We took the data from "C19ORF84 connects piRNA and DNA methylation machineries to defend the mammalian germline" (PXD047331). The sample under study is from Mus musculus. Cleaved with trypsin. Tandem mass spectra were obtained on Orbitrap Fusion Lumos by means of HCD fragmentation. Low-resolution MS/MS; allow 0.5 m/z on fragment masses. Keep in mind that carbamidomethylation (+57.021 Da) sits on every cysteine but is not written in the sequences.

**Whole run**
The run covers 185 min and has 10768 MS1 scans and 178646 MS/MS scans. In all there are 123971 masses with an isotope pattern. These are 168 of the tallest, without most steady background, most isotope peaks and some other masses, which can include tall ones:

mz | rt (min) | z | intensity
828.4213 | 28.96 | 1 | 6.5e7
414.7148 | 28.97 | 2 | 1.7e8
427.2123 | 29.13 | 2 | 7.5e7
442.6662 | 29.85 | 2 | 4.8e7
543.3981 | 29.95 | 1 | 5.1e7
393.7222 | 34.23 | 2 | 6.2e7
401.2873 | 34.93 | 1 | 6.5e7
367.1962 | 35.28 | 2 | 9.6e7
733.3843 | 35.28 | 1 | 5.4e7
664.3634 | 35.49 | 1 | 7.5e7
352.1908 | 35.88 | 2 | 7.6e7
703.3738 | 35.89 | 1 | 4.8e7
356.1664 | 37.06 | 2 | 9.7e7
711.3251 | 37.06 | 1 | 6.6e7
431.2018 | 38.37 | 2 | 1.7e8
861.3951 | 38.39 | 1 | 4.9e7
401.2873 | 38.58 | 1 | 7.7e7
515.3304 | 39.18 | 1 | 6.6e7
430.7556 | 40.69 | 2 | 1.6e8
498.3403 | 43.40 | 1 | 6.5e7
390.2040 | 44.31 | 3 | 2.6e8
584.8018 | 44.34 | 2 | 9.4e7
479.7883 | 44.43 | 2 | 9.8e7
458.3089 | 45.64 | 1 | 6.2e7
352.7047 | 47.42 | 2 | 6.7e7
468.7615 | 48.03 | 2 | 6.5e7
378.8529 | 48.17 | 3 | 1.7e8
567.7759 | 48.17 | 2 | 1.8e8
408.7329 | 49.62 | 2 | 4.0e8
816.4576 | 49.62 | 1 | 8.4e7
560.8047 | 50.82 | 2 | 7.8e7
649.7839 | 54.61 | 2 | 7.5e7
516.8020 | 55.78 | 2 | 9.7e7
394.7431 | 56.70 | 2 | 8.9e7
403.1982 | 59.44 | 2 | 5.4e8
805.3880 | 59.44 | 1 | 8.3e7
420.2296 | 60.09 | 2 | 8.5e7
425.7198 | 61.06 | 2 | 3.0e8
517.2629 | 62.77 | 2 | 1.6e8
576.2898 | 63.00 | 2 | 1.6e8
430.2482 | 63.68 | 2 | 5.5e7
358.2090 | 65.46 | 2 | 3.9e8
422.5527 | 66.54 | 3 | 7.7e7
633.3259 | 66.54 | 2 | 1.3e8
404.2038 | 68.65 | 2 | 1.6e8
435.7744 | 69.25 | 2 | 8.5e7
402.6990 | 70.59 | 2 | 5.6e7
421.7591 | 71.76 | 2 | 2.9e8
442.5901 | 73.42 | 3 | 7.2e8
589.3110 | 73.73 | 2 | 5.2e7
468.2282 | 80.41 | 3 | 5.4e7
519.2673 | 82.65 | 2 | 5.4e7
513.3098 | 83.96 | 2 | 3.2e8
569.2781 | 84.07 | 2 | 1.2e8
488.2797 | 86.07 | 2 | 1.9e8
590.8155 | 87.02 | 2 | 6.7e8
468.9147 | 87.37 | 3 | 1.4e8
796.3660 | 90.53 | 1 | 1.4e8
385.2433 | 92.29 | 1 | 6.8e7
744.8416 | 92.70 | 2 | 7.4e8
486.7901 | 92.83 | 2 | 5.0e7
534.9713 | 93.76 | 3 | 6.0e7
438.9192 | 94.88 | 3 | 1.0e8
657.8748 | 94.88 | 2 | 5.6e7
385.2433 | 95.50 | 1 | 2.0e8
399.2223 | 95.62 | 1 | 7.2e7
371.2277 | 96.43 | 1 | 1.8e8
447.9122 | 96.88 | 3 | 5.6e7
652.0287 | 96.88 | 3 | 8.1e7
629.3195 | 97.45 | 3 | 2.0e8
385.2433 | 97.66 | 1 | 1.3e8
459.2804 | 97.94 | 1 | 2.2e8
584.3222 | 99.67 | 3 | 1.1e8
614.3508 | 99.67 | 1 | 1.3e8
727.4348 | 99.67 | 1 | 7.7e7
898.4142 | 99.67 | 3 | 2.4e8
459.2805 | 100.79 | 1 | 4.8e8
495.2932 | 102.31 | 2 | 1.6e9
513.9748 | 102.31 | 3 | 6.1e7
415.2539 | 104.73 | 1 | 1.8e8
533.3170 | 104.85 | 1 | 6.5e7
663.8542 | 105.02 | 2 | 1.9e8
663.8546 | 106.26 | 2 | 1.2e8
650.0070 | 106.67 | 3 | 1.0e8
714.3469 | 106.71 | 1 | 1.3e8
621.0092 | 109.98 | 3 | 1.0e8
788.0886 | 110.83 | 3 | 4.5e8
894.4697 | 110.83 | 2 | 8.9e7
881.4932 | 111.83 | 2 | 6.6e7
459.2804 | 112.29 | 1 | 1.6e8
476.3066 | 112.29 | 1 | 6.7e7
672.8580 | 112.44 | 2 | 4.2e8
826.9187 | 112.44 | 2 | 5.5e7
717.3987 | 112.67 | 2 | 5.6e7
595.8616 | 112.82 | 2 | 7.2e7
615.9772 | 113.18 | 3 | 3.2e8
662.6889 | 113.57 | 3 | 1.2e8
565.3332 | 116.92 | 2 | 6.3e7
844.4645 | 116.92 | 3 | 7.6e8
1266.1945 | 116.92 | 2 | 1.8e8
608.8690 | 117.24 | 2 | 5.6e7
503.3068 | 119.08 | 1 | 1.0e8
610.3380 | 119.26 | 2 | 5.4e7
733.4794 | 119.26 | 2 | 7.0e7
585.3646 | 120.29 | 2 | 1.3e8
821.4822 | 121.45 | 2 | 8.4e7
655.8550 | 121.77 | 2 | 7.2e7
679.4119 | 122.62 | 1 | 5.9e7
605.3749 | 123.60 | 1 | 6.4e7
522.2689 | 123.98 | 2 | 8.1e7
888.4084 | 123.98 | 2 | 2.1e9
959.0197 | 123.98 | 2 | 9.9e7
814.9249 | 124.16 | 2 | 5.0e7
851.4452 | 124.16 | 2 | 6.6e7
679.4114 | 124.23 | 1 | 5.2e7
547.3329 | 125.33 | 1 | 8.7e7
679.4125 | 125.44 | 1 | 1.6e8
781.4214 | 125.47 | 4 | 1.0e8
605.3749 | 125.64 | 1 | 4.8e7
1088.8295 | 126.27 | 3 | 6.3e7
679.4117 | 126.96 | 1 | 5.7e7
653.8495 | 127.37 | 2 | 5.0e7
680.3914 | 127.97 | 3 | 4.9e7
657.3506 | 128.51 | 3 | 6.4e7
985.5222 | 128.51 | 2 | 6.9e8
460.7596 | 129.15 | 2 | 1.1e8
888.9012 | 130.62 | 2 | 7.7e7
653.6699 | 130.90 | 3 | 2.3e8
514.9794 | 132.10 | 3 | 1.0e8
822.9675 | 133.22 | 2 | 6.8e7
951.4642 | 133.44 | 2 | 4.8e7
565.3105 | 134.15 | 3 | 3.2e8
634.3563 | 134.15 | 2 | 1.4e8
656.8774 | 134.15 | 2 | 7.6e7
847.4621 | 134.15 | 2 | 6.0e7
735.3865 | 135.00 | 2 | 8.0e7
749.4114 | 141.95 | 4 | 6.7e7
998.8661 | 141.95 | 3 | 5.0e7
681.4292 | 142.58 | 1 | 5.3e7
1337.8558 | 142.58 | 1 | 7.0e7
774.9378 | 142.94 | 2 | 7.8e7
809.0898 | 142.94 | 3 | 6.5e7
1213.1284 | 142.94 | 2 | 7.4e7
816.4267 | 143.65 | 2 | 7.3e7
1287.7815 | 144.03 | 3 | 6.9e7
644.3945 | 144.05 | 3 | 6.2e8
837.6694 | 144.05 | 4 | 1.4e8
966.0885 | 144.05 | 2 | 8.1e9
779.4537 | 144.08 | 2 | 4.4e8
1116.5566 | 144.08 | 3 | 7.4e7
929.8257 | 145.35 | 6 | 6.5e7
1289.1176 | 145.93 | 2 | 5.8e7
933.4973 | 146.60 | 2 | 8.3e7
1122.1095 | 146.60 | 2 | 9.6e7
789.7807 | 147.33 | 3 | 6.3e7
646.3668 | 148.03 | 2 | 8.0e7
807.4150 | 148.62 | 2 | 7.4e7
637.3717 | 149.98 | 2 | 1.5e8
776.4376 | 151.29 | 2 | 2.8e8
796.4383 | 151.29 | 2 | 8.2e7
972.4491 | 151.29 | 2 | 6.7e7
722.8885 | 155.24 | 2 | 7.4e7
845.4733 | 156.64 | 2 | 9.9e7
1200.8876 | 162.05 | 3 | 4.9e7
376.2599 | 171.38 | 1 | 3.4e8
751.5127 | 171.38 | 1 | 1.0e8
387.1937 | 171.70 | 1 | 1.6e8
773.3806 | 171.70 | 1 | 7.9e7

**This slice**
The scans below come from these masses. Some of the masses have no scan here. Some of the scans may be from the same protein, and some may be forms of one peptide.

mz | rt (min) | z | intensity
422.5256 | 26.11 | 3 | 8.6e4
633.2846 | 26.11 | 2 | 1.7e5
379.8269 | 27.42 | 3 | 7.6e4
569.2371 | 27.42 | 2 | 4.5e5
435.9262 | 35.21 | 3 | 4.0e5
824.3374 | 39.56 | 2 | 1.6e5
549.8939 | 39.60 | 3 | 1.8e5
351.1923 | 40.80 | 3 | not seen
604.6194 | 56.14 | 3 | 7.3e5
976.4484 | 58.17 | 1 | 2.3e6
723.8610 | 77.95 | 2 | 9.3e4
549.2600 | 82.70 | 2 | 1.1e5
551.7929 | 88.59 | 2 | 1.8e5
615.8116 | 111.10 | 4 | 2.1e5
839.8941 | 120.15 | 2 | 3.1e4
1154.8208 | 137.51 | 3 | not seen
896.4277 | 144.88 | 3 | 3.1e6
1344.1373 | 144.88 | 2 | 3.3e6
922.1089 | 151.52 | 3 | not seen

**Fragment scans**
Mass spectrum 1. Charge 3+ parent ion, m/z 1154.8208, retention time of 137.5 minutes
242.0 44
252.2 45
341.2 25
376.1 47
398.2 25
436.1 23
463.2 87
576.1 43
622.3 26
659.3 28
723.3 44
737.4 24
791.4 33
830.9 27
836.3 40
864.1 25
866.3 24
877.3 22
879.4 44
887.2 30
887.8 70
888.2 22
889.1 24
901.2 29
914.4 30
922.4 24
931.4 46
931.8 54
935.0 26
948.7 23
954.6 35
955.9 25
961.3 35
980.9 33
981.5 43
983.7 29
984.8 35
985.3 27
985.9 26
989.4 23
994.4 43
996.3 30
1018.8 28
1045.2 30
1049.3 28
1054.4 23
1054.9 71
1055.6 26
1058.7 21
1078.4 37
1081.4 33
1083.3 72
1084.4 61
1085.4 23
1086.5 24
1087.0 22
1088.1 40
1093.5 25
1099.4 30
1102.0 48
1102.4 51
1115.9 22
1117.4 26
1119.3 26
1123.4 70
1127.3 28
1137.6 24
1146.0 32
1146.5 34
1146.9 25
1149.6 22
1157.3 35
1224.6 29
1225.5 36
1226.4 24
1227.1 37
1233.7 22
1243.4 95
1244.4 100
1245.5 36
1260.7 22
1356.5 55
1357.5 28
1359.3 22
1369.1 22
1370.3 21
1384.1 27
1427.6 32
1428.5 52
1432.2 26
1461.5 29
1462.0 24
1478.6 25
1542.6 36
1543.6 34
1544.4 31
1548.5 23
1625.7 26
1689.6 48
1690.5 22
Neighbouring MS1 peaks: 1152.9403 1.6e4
Proposed peptides: {"HNPSTAEEQEM[Dioxidation]MENLFDALCSCLM[Oxidation]LSSNR": "50%", "HNPSTAEEQEMM[Dioxidation]ENLFDALCSCLM[Oxidation]LSSNR": "40%"}
The peaks do not settle the modification site.
Explained peaks for the leading candidate: 252.2 (b2+), 376.1 (y3+), 436.1 (b4+), 463.2 (y4+), 576.1 (y5+), 622.3 (y10++), 723.3 (y6+), 830.9 (b14++), 836.3 (y7+), 866.3 (b8+), 887.8 (b15++), 961.3 (b16++), 994.4 (b9+), 996.3 (y8+), 1018.8 (b17++), 1054.4 (b18++), 1083.3 (y9+), 1084.4 (y9+ isotope), 1123.4 (b10+), 1243.4 (y10+), 1356.5 (y11+), 1357.5 (y11+ isotope), 1427.6 (y12+), 1428.5 (y23++), 1542.6 (y13+), 1543.6 (y13+ isotope), 1689.6 (y14+), 1690.5 (y14+ isotope)

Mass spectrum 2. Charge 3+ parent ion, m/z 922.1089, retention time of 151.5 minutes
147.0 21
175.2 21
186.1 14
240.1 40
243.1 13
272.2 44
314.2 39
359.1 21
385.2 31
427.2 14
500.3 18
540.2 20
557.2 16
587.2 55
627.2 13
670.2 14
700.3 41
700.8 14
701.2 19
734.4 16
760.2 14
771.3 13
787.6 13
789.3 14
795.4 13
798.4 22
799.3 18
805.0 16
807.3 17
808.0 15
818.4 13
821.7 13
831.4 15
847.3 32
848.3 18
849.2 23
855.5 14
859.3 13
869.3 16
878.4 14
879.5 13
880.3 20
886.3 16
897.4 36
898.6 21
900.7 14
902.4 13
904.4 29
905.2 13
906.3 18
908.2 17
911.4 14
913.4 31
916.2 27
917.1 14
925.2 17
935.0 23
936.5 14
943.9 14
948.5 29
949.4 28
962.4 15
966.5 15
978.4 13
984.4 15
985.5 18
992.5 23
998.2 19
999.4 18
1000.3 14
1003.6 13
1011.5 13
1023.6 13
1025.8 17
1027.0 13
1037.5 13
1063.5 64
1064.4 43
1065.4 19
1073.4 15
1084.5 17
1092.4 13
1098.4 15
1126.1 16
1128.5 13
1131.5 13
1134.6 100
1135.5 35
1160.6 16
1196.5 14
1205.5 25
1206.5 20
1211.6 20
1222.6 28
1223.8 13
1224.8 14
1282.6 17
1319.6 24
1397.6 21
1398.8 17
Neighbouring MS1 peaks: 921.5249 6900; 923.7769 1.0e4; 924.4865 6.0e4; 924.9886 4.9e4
Proposed peptides: {"GQQLLEEVTQGDM[Oxidation]NAADTFLSDLPR": "99%"}
Explained peaks: 175.2 (y1+), 186.1 (b2+), 272.2 (y2+), 314.2 (b3+), 385.2 (y3+), 427.2 (b4+), 500.3 (y4+), 540.2 (b5+), 587.2 (y5+), 700.3 (y6+), 798.4 (b7+), 847.3 (y7+), 848.3 (y7+ isotope), 897.4 (b8+), 898.6 (b8+ isotope), 916.2 (precursor-H2O+++), 948.5 (y8+), 984.4 (y18++), 1063.5 (y9+), 1064.4 (y9+ isotope), 1134.6 (y10+), 1135.5 (y10+ isotope), 1205.5 (y11+), 1206.5 (y11+ isotope), 1319.6 (y12+)

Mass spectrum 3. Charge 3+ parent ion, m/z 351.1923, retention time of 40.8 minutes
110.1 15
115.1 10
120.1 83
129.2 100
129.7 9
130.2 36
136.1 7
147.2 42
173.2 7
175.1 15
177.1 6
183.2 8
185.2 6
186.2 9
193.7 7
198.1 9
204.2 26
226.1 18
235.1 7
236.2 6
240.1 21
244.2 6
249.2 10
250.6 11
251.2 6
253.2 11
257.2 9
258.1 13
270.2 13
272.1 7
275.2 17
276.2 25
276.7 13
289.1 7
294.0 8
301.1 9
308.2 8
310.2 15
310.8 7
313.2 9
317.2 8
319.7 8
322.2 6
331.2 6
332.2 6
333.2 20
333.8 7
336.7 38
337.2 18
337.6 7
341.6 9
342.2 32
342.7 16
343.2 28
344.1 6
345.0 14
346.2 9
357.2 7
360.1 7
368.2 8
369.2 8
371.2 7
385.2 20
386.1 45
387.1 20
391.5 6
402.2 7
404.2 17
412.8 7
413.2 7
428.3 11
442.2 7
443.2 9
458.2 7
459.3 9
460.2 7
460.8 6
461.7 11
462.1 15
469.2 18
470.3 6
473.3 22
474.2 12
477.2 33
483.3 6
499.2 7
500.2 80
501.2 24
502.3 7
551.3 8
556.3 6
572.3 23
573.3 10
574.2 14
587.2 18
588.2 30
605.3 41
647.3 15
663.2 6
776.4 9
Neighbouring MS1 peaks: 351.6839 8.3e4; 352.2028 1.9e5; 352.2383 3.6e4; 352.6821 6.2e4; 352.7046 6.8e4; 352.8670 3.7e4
Proposed peptides: {"LRDDFEKK as its M+1 isotope": "90%", "KQM[Oxidation]M[Oxidation]LLQK": "5%"}
The evidence is split between these peptides.
Explained peaks for the leading candidate: 120.1 (imm F), 129.2 (y1-H2O+), 147.2 (y1+), 250.6 (b4++), 253.2 (b2-NH3+), 257.2 (y2-H2O+), 270.2 (b2+), 275.2 (y2+), 276.2 (y4++), 333.8 (y5++), 357.2 (a3+), 385.2 (b3+), 404.2 (y3+), 469.2 (y7++), 500.2 (b4+), 501.2 (b4+ isotope), 551.3 (y4+), 647.3 (b5+), 776.4 (b6+)

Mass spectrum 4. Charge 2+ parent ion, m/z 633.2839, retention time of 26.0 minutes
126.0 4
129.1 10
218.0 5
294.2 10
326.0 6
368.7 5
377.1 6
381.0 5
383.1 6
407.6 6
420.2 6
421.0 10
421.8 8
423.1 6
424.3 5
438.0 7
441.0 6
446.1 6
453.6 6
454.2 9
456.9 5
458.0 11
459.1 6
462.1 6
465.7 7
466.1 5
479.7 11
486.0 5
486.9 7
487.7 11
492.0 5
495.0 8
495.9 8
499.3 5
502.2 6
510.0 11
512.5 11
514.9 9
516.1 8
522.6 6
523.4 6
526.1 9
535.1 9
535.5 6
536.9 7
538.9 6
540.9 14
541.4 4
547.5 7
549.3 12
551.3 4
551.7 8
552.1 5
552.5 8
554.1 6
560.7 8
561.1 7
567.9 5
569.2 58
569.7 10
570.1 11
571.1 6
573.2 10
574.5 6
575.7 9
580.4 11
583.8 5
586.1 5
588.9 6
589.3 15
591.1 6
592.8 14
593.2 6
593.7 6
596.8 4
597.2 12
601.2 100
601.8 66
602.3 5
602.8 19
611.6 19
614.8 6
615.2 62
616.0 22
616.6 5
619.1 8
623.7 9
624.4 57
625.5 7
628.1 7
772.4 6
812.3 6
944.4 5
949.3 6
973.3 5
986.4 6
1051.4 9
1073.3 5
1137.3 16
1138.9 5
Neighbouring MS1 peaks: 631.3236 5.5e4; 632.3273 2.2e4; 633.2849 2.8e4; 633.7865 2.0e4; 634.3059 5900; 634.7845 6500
Proposed peptides: {"KSTQETHCM[Oxidation]K": "95%"}
Explained peaks: 129.1 (y1-H2O+), 294.2 (y2+), 454.2 (y3+), 569.2 (y9++), 573.2 (y4-H2O+), 591.1 (y4+), 624.4 (precursor-H2O++), 812.3 (b7+), 949.3 (y7+), 1137.3 (y9+)

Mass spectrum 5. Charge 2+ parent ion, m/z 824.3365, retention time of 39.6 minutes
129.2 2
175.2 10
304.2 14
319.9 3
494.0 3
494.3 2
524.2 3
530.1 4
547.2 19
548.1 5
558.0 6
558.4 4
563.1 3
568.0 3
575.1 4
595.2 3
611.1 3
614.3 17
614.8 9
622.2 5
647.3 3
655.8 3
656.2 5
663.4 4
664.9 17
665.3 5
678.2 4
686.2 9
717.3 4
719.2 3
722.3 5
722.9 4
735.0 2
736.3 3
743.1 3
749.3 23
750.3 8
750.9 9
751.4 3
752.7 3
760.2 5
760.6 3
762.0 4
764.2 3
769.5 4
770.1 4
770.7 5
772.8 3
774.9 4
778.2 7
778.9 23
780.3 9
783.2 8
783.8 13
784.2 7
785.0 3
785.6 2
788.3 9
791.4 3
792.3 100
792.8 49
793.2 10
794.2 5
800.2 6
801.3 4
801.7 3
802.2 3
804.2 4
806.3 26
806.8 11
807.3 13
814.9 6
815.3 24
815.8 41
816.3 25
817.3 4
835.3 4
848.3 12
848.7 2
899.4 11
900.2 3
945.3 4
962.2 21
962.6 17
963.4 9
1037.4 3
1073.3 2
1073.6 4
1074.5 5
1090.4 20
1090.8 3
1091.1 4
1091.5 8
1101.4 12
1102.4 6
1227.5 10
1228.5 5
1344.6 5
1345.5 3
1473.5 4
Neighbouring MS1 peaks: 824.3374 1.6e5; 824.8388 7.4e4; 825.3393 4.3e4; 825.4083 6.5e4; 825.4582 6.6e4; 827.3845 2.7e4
Proposed peptides: {"M[Oxidation]GDTHQNVSDNEER": "99%"}
Explained peaks: 175.2 (y1+), 304.2 (y2+), 319.9 (b3+), 547.2 (y4+), 548.1 (y4+ isotope), 558.0 (b5+), 614.3 (y10++), 664.9 (y11++), 686.2 (b6+), 749.3 (y6+), 750.3 (y6+ isotope), 750.9 (y13++), 783.2 (b7-NH3+), 800.2 (b7+), 815.3 (precursor-H2O++), 816.3 (precursor-NH3++), 848.3 (y7+), 899.4 (b8+), 945.3 (y8-NH3+), 962.2 (y8+), 1090.4 (y9+), 1101.4 (b10+), 1102.4 (b10+ isotope), 1227.5 (y10+), 1228.5 (y10+ isotope), 1344.6 (b12+), 1345.5 (b12+ isotope), 1473.5 (b13+)

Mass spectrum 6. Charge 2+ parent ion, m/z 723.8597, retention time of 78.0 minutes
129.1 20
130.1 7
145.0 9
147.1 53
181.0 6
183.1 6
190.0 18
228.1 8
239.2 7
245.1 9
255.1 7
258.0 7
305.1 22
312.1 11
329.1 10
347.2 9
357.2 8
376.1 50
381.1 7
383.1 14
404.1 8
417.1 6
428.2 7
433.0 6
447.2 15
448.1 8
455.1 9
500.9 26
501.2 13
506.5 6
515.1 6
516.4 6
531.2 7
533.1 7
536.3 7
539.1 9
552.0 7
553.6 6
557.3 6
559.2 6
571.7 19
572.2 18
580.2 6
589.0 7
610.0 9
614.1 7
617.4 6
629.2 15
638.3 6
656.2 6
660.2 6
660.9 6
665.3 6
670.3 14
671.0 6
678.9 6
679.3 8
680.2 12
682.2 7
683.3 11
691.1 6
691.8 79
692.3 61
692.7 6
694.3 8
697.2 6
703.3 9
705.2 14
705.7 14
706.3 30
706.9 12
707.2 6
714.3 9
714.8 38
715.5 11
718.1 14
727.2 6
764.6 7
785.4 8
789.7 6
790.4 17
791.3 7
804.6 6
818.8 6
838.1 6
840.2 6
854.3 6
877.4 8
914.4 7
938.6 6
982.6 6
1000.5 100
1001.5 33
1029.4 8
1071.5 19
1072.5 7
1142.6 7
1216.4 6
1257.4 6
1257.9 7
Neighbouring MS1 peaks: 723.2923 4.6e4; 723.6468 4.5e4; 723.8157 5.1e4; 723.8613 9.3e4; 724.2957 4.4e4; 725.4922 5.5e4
Proposed peptides: {"[Acetyl]-M[Oxidation]DAAPIKEEGSLK": "99%"}
Explained peaks: 129.1 (y1-H2O+), 147.1 (y1+), 190.0 (b1+), 305.1 (b2+), 347.2 (y3+), 376.1 (b3+), 447.2 (b4+), 500.9 (y9++), 536.3 (y10++), 571.7 (y11++), 629.2 (y12++ or a6+), 714.8 (precursor-H2O++), 785.4 (b7+), 790.4 (y7+), 791.3 (y7+ isotope), 914.4 (b8+), 982.6 (y9-H2O+), 1000.5 (y9+), 1001.5 (y9+ isotope), 1071.5 (y10+), 1142.6 (y11+)

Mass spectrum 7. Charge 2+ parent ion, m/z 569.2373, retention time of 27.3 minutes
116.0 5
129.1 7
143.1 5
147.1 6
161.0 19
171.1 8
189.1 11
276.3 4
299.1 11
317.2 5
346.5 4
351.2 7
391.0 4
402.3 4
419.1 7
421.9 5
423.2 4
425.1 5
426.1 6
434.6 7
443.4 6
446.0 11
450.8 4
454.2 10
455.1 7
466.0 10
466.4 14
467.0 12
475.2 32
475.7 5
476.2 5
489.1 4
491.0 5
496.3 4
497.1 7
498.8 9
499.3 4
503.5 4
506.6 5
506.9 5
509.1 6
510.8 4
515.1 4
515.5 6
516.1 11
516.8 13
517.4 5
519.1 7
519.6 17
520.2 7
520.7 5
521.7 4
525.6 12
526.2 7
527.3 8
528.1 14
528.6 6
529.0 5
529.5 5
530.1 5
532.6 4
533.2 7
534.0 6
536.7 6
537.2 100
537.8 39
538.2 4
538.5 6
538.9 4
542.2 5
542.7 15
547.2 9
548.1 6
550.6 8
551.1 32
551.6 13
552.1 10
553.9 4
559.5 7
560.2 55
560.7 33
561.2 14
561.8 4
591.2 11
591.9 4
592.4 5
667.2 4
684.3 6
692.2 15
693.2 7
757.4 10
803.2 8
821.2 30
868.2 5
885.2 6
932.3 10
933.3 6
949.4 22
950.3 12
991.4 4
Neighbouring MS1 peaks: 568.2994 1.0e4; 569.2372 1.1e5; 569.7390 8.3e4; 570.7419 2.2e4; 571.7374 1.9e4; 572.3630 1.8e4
Compared with scan 4, this peptide measures about 128.09 Da lighter. Shared peaks include that scan's y3+, y4+ and y7+. Moved by the same mass: that scan's b7+ to 684.3 (b6+ here).
Proposed peptides: {"STQETHCM[Oxidation]K": "99%"}
Explained peaks: 129.1 (y1-H2O+), 147.1 (y1+), 161.0 (a2+), 171.1 (b2-H2O+), 189.1 (b2+), 299.1 (b3-H2O+), 317.2 (b3+), 446.0 (b4+), 454.2 (y3+), 475.2 (y7++), 516.8 (y8-H2O++), 525.6 (y8++), 530.1 (b5-NH3+), 547.2 (b5+), 560.2 (precursor-H2O++), 591.2 (y4+), 667.2 (b6-NH3+), 684.3 (b6+), 692.2 (y5+), 693.2 (y5+ isotope), 821.2 (y6+), 932.3 (y7-NH3+), 933.3 (y7-NH3+ isotope), 949.4 (y7+), 950.3 (y7+ isotope), 991.4 (b8+)

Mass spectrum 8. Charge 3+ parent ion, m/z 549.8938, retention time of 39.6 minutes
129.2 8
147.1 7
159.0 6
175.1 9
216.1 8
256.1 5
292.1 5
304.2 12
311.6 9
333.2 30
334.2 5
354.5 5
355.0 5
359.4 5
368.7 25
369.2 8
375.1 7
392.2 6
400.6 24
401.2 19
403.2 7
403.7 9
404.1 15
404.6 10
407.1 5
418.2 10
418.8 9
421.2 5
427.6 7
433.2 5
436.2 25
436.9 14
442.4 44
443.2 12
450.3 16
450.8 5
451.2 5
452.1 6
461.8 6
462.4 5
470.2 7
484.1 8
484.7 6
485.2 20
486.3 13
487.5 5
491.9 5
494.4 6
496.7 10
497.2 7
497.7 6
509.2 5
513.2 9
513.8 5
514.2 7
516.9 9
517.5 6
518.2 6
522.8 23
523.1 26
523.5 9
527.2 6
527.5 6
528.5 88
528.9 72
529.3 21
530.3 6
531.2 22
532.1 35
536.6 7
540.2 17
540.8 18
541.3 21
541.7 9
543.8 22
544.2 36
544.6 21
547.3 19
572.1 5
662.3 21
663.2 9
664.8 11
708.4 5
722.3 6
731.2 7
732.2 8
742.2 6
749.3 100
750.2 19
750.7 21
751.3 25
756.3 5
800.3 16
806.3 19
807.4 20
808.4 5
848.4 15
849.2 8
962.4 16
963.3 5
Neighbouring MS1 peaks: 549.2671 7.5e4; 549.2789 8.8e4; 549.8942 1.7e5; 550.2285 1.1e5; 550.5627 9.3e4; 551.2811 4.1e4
Same neutral mass as scan 5, at another charge and at about the same time. Recurring here: scan 5's y1+, y2+, y4+, y6+, y7+, y8+, y11++ and y13++.
Proposed peptides: {"M[Oxidation]GDTHQNVSDNEER": "99%"}
Explained peaks: 175.1 (y1+), 292.1 (a3+), 304.2 (y2+), 400.6 (b7++), 403.2 (b4-H2O+), 421.2 (b4+), 433.2 (y3+), 450.3 (b8++), 529.3 (y4-H2O+), 540.2 (b5-H2O+), 544.2 (precursor-H2O+++), 547.3 (y4+), 662.3 (y5+), 663.2 (y5+ isotope), 664.8 (y11++), 722.3 (y12++), 749.3 (y6+), 750.2 (y6+ isotope), 751.3 (y13++), 800.3 (b7+), 848.4 (y7+), 962.4 (y8+), 963.3 (y8+ isotope)

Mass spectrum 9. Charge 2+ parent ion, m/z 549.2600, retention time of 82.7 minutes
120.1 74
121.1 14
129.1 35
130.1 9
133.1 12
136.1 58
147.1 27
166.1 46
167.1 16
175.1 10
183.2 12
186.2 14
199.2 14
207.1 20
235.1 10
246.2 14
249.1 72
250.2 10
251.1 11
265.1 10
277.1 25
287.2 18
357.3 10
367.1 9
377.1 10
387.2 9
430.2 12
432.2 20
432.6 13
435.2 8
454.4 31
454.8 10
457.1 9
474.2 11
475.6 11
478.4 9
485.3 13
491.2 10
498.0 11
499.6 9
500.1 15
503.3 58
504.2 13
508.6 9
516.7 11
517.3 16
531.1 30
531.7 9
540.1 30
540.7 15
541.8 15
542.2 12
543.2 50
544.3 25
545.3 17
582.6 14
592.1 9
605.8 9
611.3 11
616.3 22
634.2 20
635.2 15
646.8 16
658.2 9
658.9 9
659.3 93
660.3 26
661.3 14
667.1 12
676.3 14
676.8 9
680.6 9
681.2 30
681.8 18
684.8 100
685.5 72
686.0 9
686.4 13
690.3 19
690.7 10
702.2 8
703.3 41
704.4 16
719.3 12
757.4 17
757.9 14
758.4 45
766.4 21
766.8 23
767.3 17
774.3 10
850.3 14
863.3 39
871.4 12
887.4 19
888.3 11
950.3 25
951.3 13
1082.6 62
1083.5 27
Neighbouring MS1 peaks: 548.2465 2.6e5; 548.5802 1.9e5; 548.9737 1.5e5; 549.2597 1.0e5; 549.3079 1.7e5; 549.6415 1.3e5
Proposed peptides: {"FSCSLPCVK": "99%"}
Explained peaks: 129.1 (y1-H2O+), 147.1 (y1+), 207.1 (a2+), 235.1 (b2+), 246.2 (y2+), 367.1 (a3+), 377.1 (b3-H2O+), 432.2 (y7++), 475.6 (y8++), 503.3 (y4+), 504.2 (y4+ isotope), 540.1 (precursor-H2O++), 616.3 (y5+), 703.3 (y6+), 704.4 (y6+ isotope), 863.3 (y7+), 950.3 (y8+)

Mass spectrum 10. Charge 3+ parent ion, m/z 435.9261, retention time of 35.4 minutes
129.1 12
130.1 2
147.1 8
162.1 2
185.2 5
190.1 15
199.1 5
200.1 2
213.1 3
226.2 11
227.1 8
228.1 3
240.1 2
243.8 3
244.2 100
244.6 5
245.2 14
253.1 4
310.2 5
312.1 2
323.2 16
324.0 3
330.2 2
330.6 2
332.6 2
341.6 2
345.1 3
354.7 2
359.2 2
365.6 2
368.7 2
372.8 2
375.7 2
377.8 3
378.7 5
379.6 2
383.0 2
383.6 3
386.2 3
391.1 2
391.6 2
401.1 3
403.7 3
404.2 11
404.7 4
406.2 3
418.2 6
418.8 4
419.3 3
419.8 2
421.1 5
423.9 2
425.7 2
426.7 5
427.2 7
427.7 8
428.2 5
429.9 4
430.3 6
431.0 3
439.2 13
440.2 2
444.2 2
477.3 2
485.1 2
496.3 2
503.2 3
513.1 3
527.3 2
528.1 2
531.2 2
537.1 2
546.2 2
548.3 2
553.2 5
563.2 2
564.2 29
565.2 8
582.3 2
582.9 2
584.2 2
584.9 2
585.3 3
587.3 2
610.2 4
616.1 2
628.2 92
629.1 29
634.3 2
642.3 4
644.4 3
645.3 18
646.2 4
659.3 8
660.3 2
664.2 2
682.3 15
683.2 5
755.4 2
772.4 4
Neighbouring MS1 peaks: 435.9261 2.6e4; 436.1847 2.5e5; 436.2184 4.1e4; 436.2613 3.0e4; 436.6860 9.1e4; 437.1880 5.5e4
Proposed peptides: not identified

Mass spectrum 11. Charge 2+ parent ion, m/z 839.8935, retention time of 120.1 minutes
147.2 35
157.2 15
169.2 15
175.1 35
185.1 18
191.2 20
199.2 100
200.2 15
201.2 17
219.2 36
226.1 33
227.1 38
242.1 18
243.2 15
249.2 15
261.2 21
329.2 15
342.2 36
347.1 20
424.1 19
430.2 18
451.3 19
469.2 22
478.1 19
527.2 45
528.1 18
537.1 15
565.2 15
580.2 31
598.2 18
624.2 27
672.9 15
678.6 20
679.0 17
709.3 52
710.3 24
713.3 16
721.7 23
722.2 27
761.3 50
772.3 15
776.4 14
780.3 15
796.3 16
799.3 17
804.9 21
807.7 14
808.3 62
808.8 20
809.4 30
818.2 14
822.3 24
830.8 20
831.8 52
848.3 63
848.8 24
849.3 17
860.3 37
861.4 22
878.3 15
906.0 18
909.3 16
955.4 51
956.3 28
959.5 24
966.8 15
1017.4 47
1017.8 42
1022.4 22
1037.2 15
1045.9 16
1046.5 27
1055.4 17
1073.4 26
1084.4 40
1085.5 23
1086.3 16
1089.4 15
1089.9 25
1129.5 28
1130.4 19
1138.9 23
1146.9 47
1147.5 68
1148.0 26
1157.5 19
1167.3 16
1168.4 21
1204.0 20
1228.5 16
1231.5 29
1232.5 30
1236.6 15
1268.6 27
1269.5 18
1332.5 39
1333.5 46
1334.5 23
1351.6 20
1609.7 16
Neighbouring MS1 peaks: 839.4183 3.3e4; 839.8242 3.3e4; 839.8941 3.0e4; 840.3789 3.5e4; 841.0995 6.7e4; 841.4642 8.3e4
Proposed peptides: {"FAQTM[Oxidation]EFVEEYLR": "99%"}
Explained peaks: 175.1 (y1+), 219.2 (b2+), 347.1 (b3+), 430.2 (b4-H2O+), 451.3 (y3+), 478.1 (y7++), 580.2 (y4+), 709.3 (y5+), 710.3 (y5+ isotope), 808.3 (y6+), 830.8 (precursor-H2O++), 831.8 (precursor-NH3++), 955.4 (y7+), 956.3 (y7+ isotope), 1084.4 (y8+), 1085.5 (y8+ isotope), 1228.5 (b10+), 1231.5 (y9+), 1332.5 (y10+)

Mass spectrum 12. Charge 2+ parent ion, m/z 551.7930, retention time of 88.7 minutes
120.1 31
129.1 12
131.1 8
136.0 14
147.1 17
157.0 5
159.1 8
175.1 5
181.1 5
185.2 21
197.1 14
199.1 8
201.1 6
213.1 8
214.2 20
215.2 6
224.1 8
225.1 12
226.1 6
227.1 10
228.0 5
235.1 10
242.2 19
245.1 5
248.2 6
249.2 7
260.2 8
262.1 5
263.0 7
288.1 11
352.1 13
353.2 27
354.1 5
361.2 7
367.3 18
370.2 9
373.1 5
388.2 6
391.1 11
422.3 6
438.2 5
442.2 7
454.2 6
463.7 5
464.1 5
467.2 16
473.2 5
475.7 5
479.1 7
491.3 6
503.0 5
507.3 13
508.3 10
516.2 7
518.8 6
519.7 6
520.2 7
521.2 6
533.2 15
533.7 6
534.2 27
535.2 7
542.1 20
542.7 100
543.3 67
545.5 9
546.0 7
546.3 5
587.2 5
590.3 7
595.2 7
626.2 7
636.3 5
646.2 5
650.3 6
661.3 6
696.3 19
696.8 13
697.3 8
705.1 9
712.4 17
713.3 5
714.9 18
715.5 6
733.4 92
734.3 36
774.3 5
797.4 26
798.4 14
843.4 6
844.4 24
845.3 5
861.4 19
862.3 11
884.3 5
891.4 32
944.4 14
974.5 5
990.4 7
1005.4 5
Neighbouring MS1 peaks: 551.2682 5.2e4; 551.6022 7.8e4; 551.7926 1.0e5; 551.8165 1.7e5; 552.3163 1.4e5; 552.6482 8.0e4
Proposed peptides: {"EEEKPVMLK": "70%", "ASFTTFTVTK": "10%"}
The evidence is split between these peptides.
Explained peaks for the leading candidate: 129.1 (y1-H2O+), 147.1 (y1+), 242.2 (y2-H2O+), 260.2 (y2+), 370.2 (b3-H2O+), 388.2 (b3+), 391.1 (y3+), 516.2 (b4+), 542.7 (precursor-H2O++), 595.2 (b5-H2O+), 712.4 (b6+), 713.3 (b6+ isotope), 715.5 (y6+), 843.4 (b7+), 844.4 (y7+), 845.3 (y7+ isotope)

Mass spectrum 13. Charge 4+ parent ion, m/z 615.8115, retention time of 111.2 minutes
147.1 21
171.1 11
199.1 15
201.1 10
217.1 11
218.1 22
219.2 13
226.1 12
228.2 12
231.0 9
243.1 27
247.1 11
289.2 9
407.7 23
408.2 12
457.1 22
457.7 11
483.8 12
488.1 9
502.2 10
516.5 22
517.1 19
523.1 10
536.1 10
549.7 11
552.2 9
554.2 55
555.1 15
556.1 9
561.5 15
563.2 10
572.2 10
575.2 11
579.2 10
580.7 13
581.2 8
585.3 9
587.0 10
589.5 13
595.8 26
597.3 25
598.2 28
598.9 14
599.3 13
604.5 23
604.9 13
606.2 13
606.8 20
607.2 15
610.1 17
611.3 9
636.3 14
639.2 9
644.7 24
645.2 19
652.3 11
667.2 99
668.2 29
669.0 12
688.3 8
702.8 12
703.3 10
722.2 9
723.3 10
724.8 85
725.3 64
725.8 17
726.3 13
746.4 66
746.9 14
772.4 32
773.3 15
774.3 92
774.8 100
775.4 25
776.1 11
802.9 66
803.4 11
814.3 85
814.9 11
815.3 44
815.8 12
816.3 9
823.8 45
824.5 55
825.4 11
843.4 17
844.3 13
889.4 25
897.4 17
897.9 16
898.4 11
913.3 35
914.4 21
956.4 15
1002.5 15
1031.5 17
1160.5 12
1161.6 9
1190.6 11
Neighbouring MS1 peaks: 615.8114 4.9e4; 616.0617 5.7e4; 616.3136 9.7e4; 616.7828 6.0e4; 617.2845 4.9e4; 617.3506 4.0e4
Proposed peptides: {"HESAEIFVVCQGFLAPDKVDAK": "99%"}
Explained peaks: 147.1 (y1+), 201.1 (y2-NH3+), 218.1 (y2+), 407.7 (b7++), 457.1 (b8++), 554.2 (b5+), 555.1 (b5+ isotope), 580.7 (y11++), 639.2 (a6+), 644.7 (y12++), 667.2 (b6+), 668.2 (b6+ isotope), 724.8 (y13++), 772.4 (y7+), 773.3 (y7+ isotope), 774.8 (y14++), 814.3 (b7+), 823.8 (y15++), 843.4 (y8+), 897.4 (y16++), 913.3 (b8+), 914.4 (b8+ isotope), 956.4 (y9+), 1160.5 (y11+), 1161.6 (y11+ isotope)

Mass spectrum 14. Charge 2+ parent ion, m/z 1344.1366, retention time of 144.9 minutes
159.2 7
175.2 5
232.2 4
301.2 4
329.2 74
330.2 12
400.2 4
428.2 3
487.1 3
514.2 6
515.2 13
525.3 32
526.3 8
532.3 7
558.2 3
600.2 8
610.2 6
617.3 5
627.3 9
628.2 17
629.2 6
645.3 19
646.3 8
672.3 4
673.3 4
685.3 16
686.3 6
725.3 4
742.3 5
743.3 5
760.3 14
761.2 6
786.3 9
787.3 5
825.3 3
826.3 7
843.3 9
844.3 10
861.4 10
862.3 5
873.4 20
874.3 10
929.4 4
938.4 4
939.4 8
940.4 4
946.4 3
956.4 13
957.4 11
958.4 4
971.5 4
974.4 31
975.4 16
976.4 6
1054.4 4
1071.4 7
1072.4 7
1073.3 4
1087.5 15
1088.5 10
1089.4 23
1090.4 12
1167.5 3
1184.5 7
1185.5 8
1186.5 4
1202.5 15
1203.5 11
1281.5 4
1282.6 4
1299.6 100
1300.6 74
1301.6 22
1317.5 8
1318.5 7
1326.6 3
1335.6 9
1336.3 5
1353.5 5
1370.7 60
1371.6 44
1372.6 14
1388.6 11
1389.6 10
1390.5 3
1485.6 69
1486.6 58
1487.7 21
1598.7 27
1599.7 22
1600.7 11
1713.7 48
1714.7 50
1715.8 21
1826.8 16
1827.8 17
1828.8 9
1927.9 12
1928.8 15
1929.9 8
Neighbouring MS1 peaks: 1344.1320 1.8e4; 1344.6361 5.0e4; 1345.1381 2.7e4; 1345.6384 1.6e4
Proposed peptides: {"SGSWNLDTLDIDAPDLTSTCPVPGR": "99%"}
Explained peaks: 175.2 (y1+), 329.2 (y3+), 400.2 (b4-H2O+), 428.2 (y4+), 514.2 (b5-H2O+), 515.2 (b5-NH3+), 525.3 (y5+), 526.3 (y5+ isotope), 532.3 (b5+), 617.3 (a6+), 627.3 (b6-H2O+), 628.2 (b6-NH3+), 629.2 (b6-NH3+ isotope), 645.3 (b6+), 646.3 (b6+ isotope), 685.3 (y6+), 686.3 (y6+ isotope), 742.3 (b7-H2O+), 760.3 (b7+), 761.2 (b7+ isotope), 786.3 (y7+), 787.3 (y7+ isotope), 843.3 (b8-H2O+), 844.3 (b8-NH3+), 861.4 (b8+), 862.3 (b8+ isotope), 873.4 (y8+), 874.3 (y8+ isotope), 946.4 (a9+), 956.4 (b9-H2O+ or y9-H2O+), 974.4 (y9+ or b9+), 1071.4 (b10-H2O+), 1087.5 (y10+), 1088.5 (y10+ isotope), 1089.4 (b10+), 1090.4 (b10+ isotope), 1202.5 (b11+ or y11+), 1281.5 (y12-H2O+), 1282.6 (y12-NH3+), 1299.6 (y12+), 1300.6 (y12+ isotope), 1317.5 (b12+), 1318.5 (b12+ isotope), 1353.5 (y13-NH3+), 1370.7 (y13+), 1371.6 (y13+ isotope), 1388.6 (b13+), 1389.6 (b13+ isotope), 1485.6 (y14+), 1486.6 (y14+ isotope), 1598.7 (y15+), 1599.7 (y15+ isotope), 1713.7 (y16+), 1714.7 (y16+ isotope), 1826.8 (y17+), 1827.8 (y17+ isotope), 1927.9 (y18+), 1928.8 (y18+ isotope)

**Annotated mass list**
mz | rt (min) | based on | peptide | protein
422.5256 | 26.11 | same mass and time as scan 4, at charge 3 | KSTQETHCM[Oxidation]K | Trim21
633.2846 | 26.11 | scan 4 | KSTQETHCM[Oxidation]K | Trim21
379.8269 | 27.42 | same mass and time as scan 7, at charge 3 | STQETHCM[Oxidation]K | Trim21
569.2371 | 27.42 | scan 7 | STQETHCM[Oxidation]K | Trim21
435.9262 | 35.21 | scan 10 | unlabelled | -
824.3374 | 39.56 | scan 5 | M[Oxidation]GDTHQNVSDNEER | a variant or close relative of Trim21
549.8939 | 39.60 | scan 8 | M[Oxidation]GDTHQNVSDNEER | a variant or close relative of Trim21
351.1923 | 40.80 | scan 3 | LRDDFEKK as its M+1 isotope | -
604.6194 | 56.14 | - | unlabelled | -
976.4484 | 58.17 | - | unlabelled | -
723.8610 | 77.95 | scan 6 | [Acetyl]-M[Oxidation]DAAPIKEEGSLK | Znhit6
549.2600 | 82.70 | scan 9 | FSCSLPCVK | Znhit6
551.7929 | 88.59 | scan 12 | EEEKPVMLK (uncertain) | Itpr1, if the peptide is right
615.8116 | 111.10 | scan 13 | HESAEIFVVCQGFLAPDKVDAK | Ftsj3
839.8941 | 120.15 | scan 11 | FAQTM[Oxidation]EFVEEYLR | Itpr1
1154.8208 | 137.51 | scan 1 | HNPSTAEEQEM[Dioxidation]MENLFDALCSCLM[Oxidation]LSSNR (site uncertain) | Ctnnbl1
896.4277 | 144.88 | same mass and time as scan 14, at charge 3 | SGSWNLDTLDIDAPDLTSTCPVPGR | Trim21
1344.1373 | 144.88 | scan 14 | SGSWNLDTLDIDAPDLTSTCPVPGR | Trim21
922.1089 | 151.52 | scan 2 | GQQLLEEVTQGDM[Oxidation]NAADTFLSDLPR | Ftsj3

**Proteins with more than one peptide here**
- Scans 2 and 13: 2 peptides of pre-rRNA 2'-O-ribose RNA methyltransferase FTSJ3 (Ftsj3, Q9DBE9). These scans cover residues 188-209 and 426-450 of its 838 residues.
- Scans 4, 5, 7, 8 and 14: 4 peptides of E3 ubiquitin-protein ligase TRIM21 (Trim21, Q62191) or of its close relatives.
- Scans 6 and 9: 2 peptides of Box C/D snoRNA protein 1 (Znhit6, Q3UFB2). These scans cover residues 169-181 and 229-237 of its 460 residues.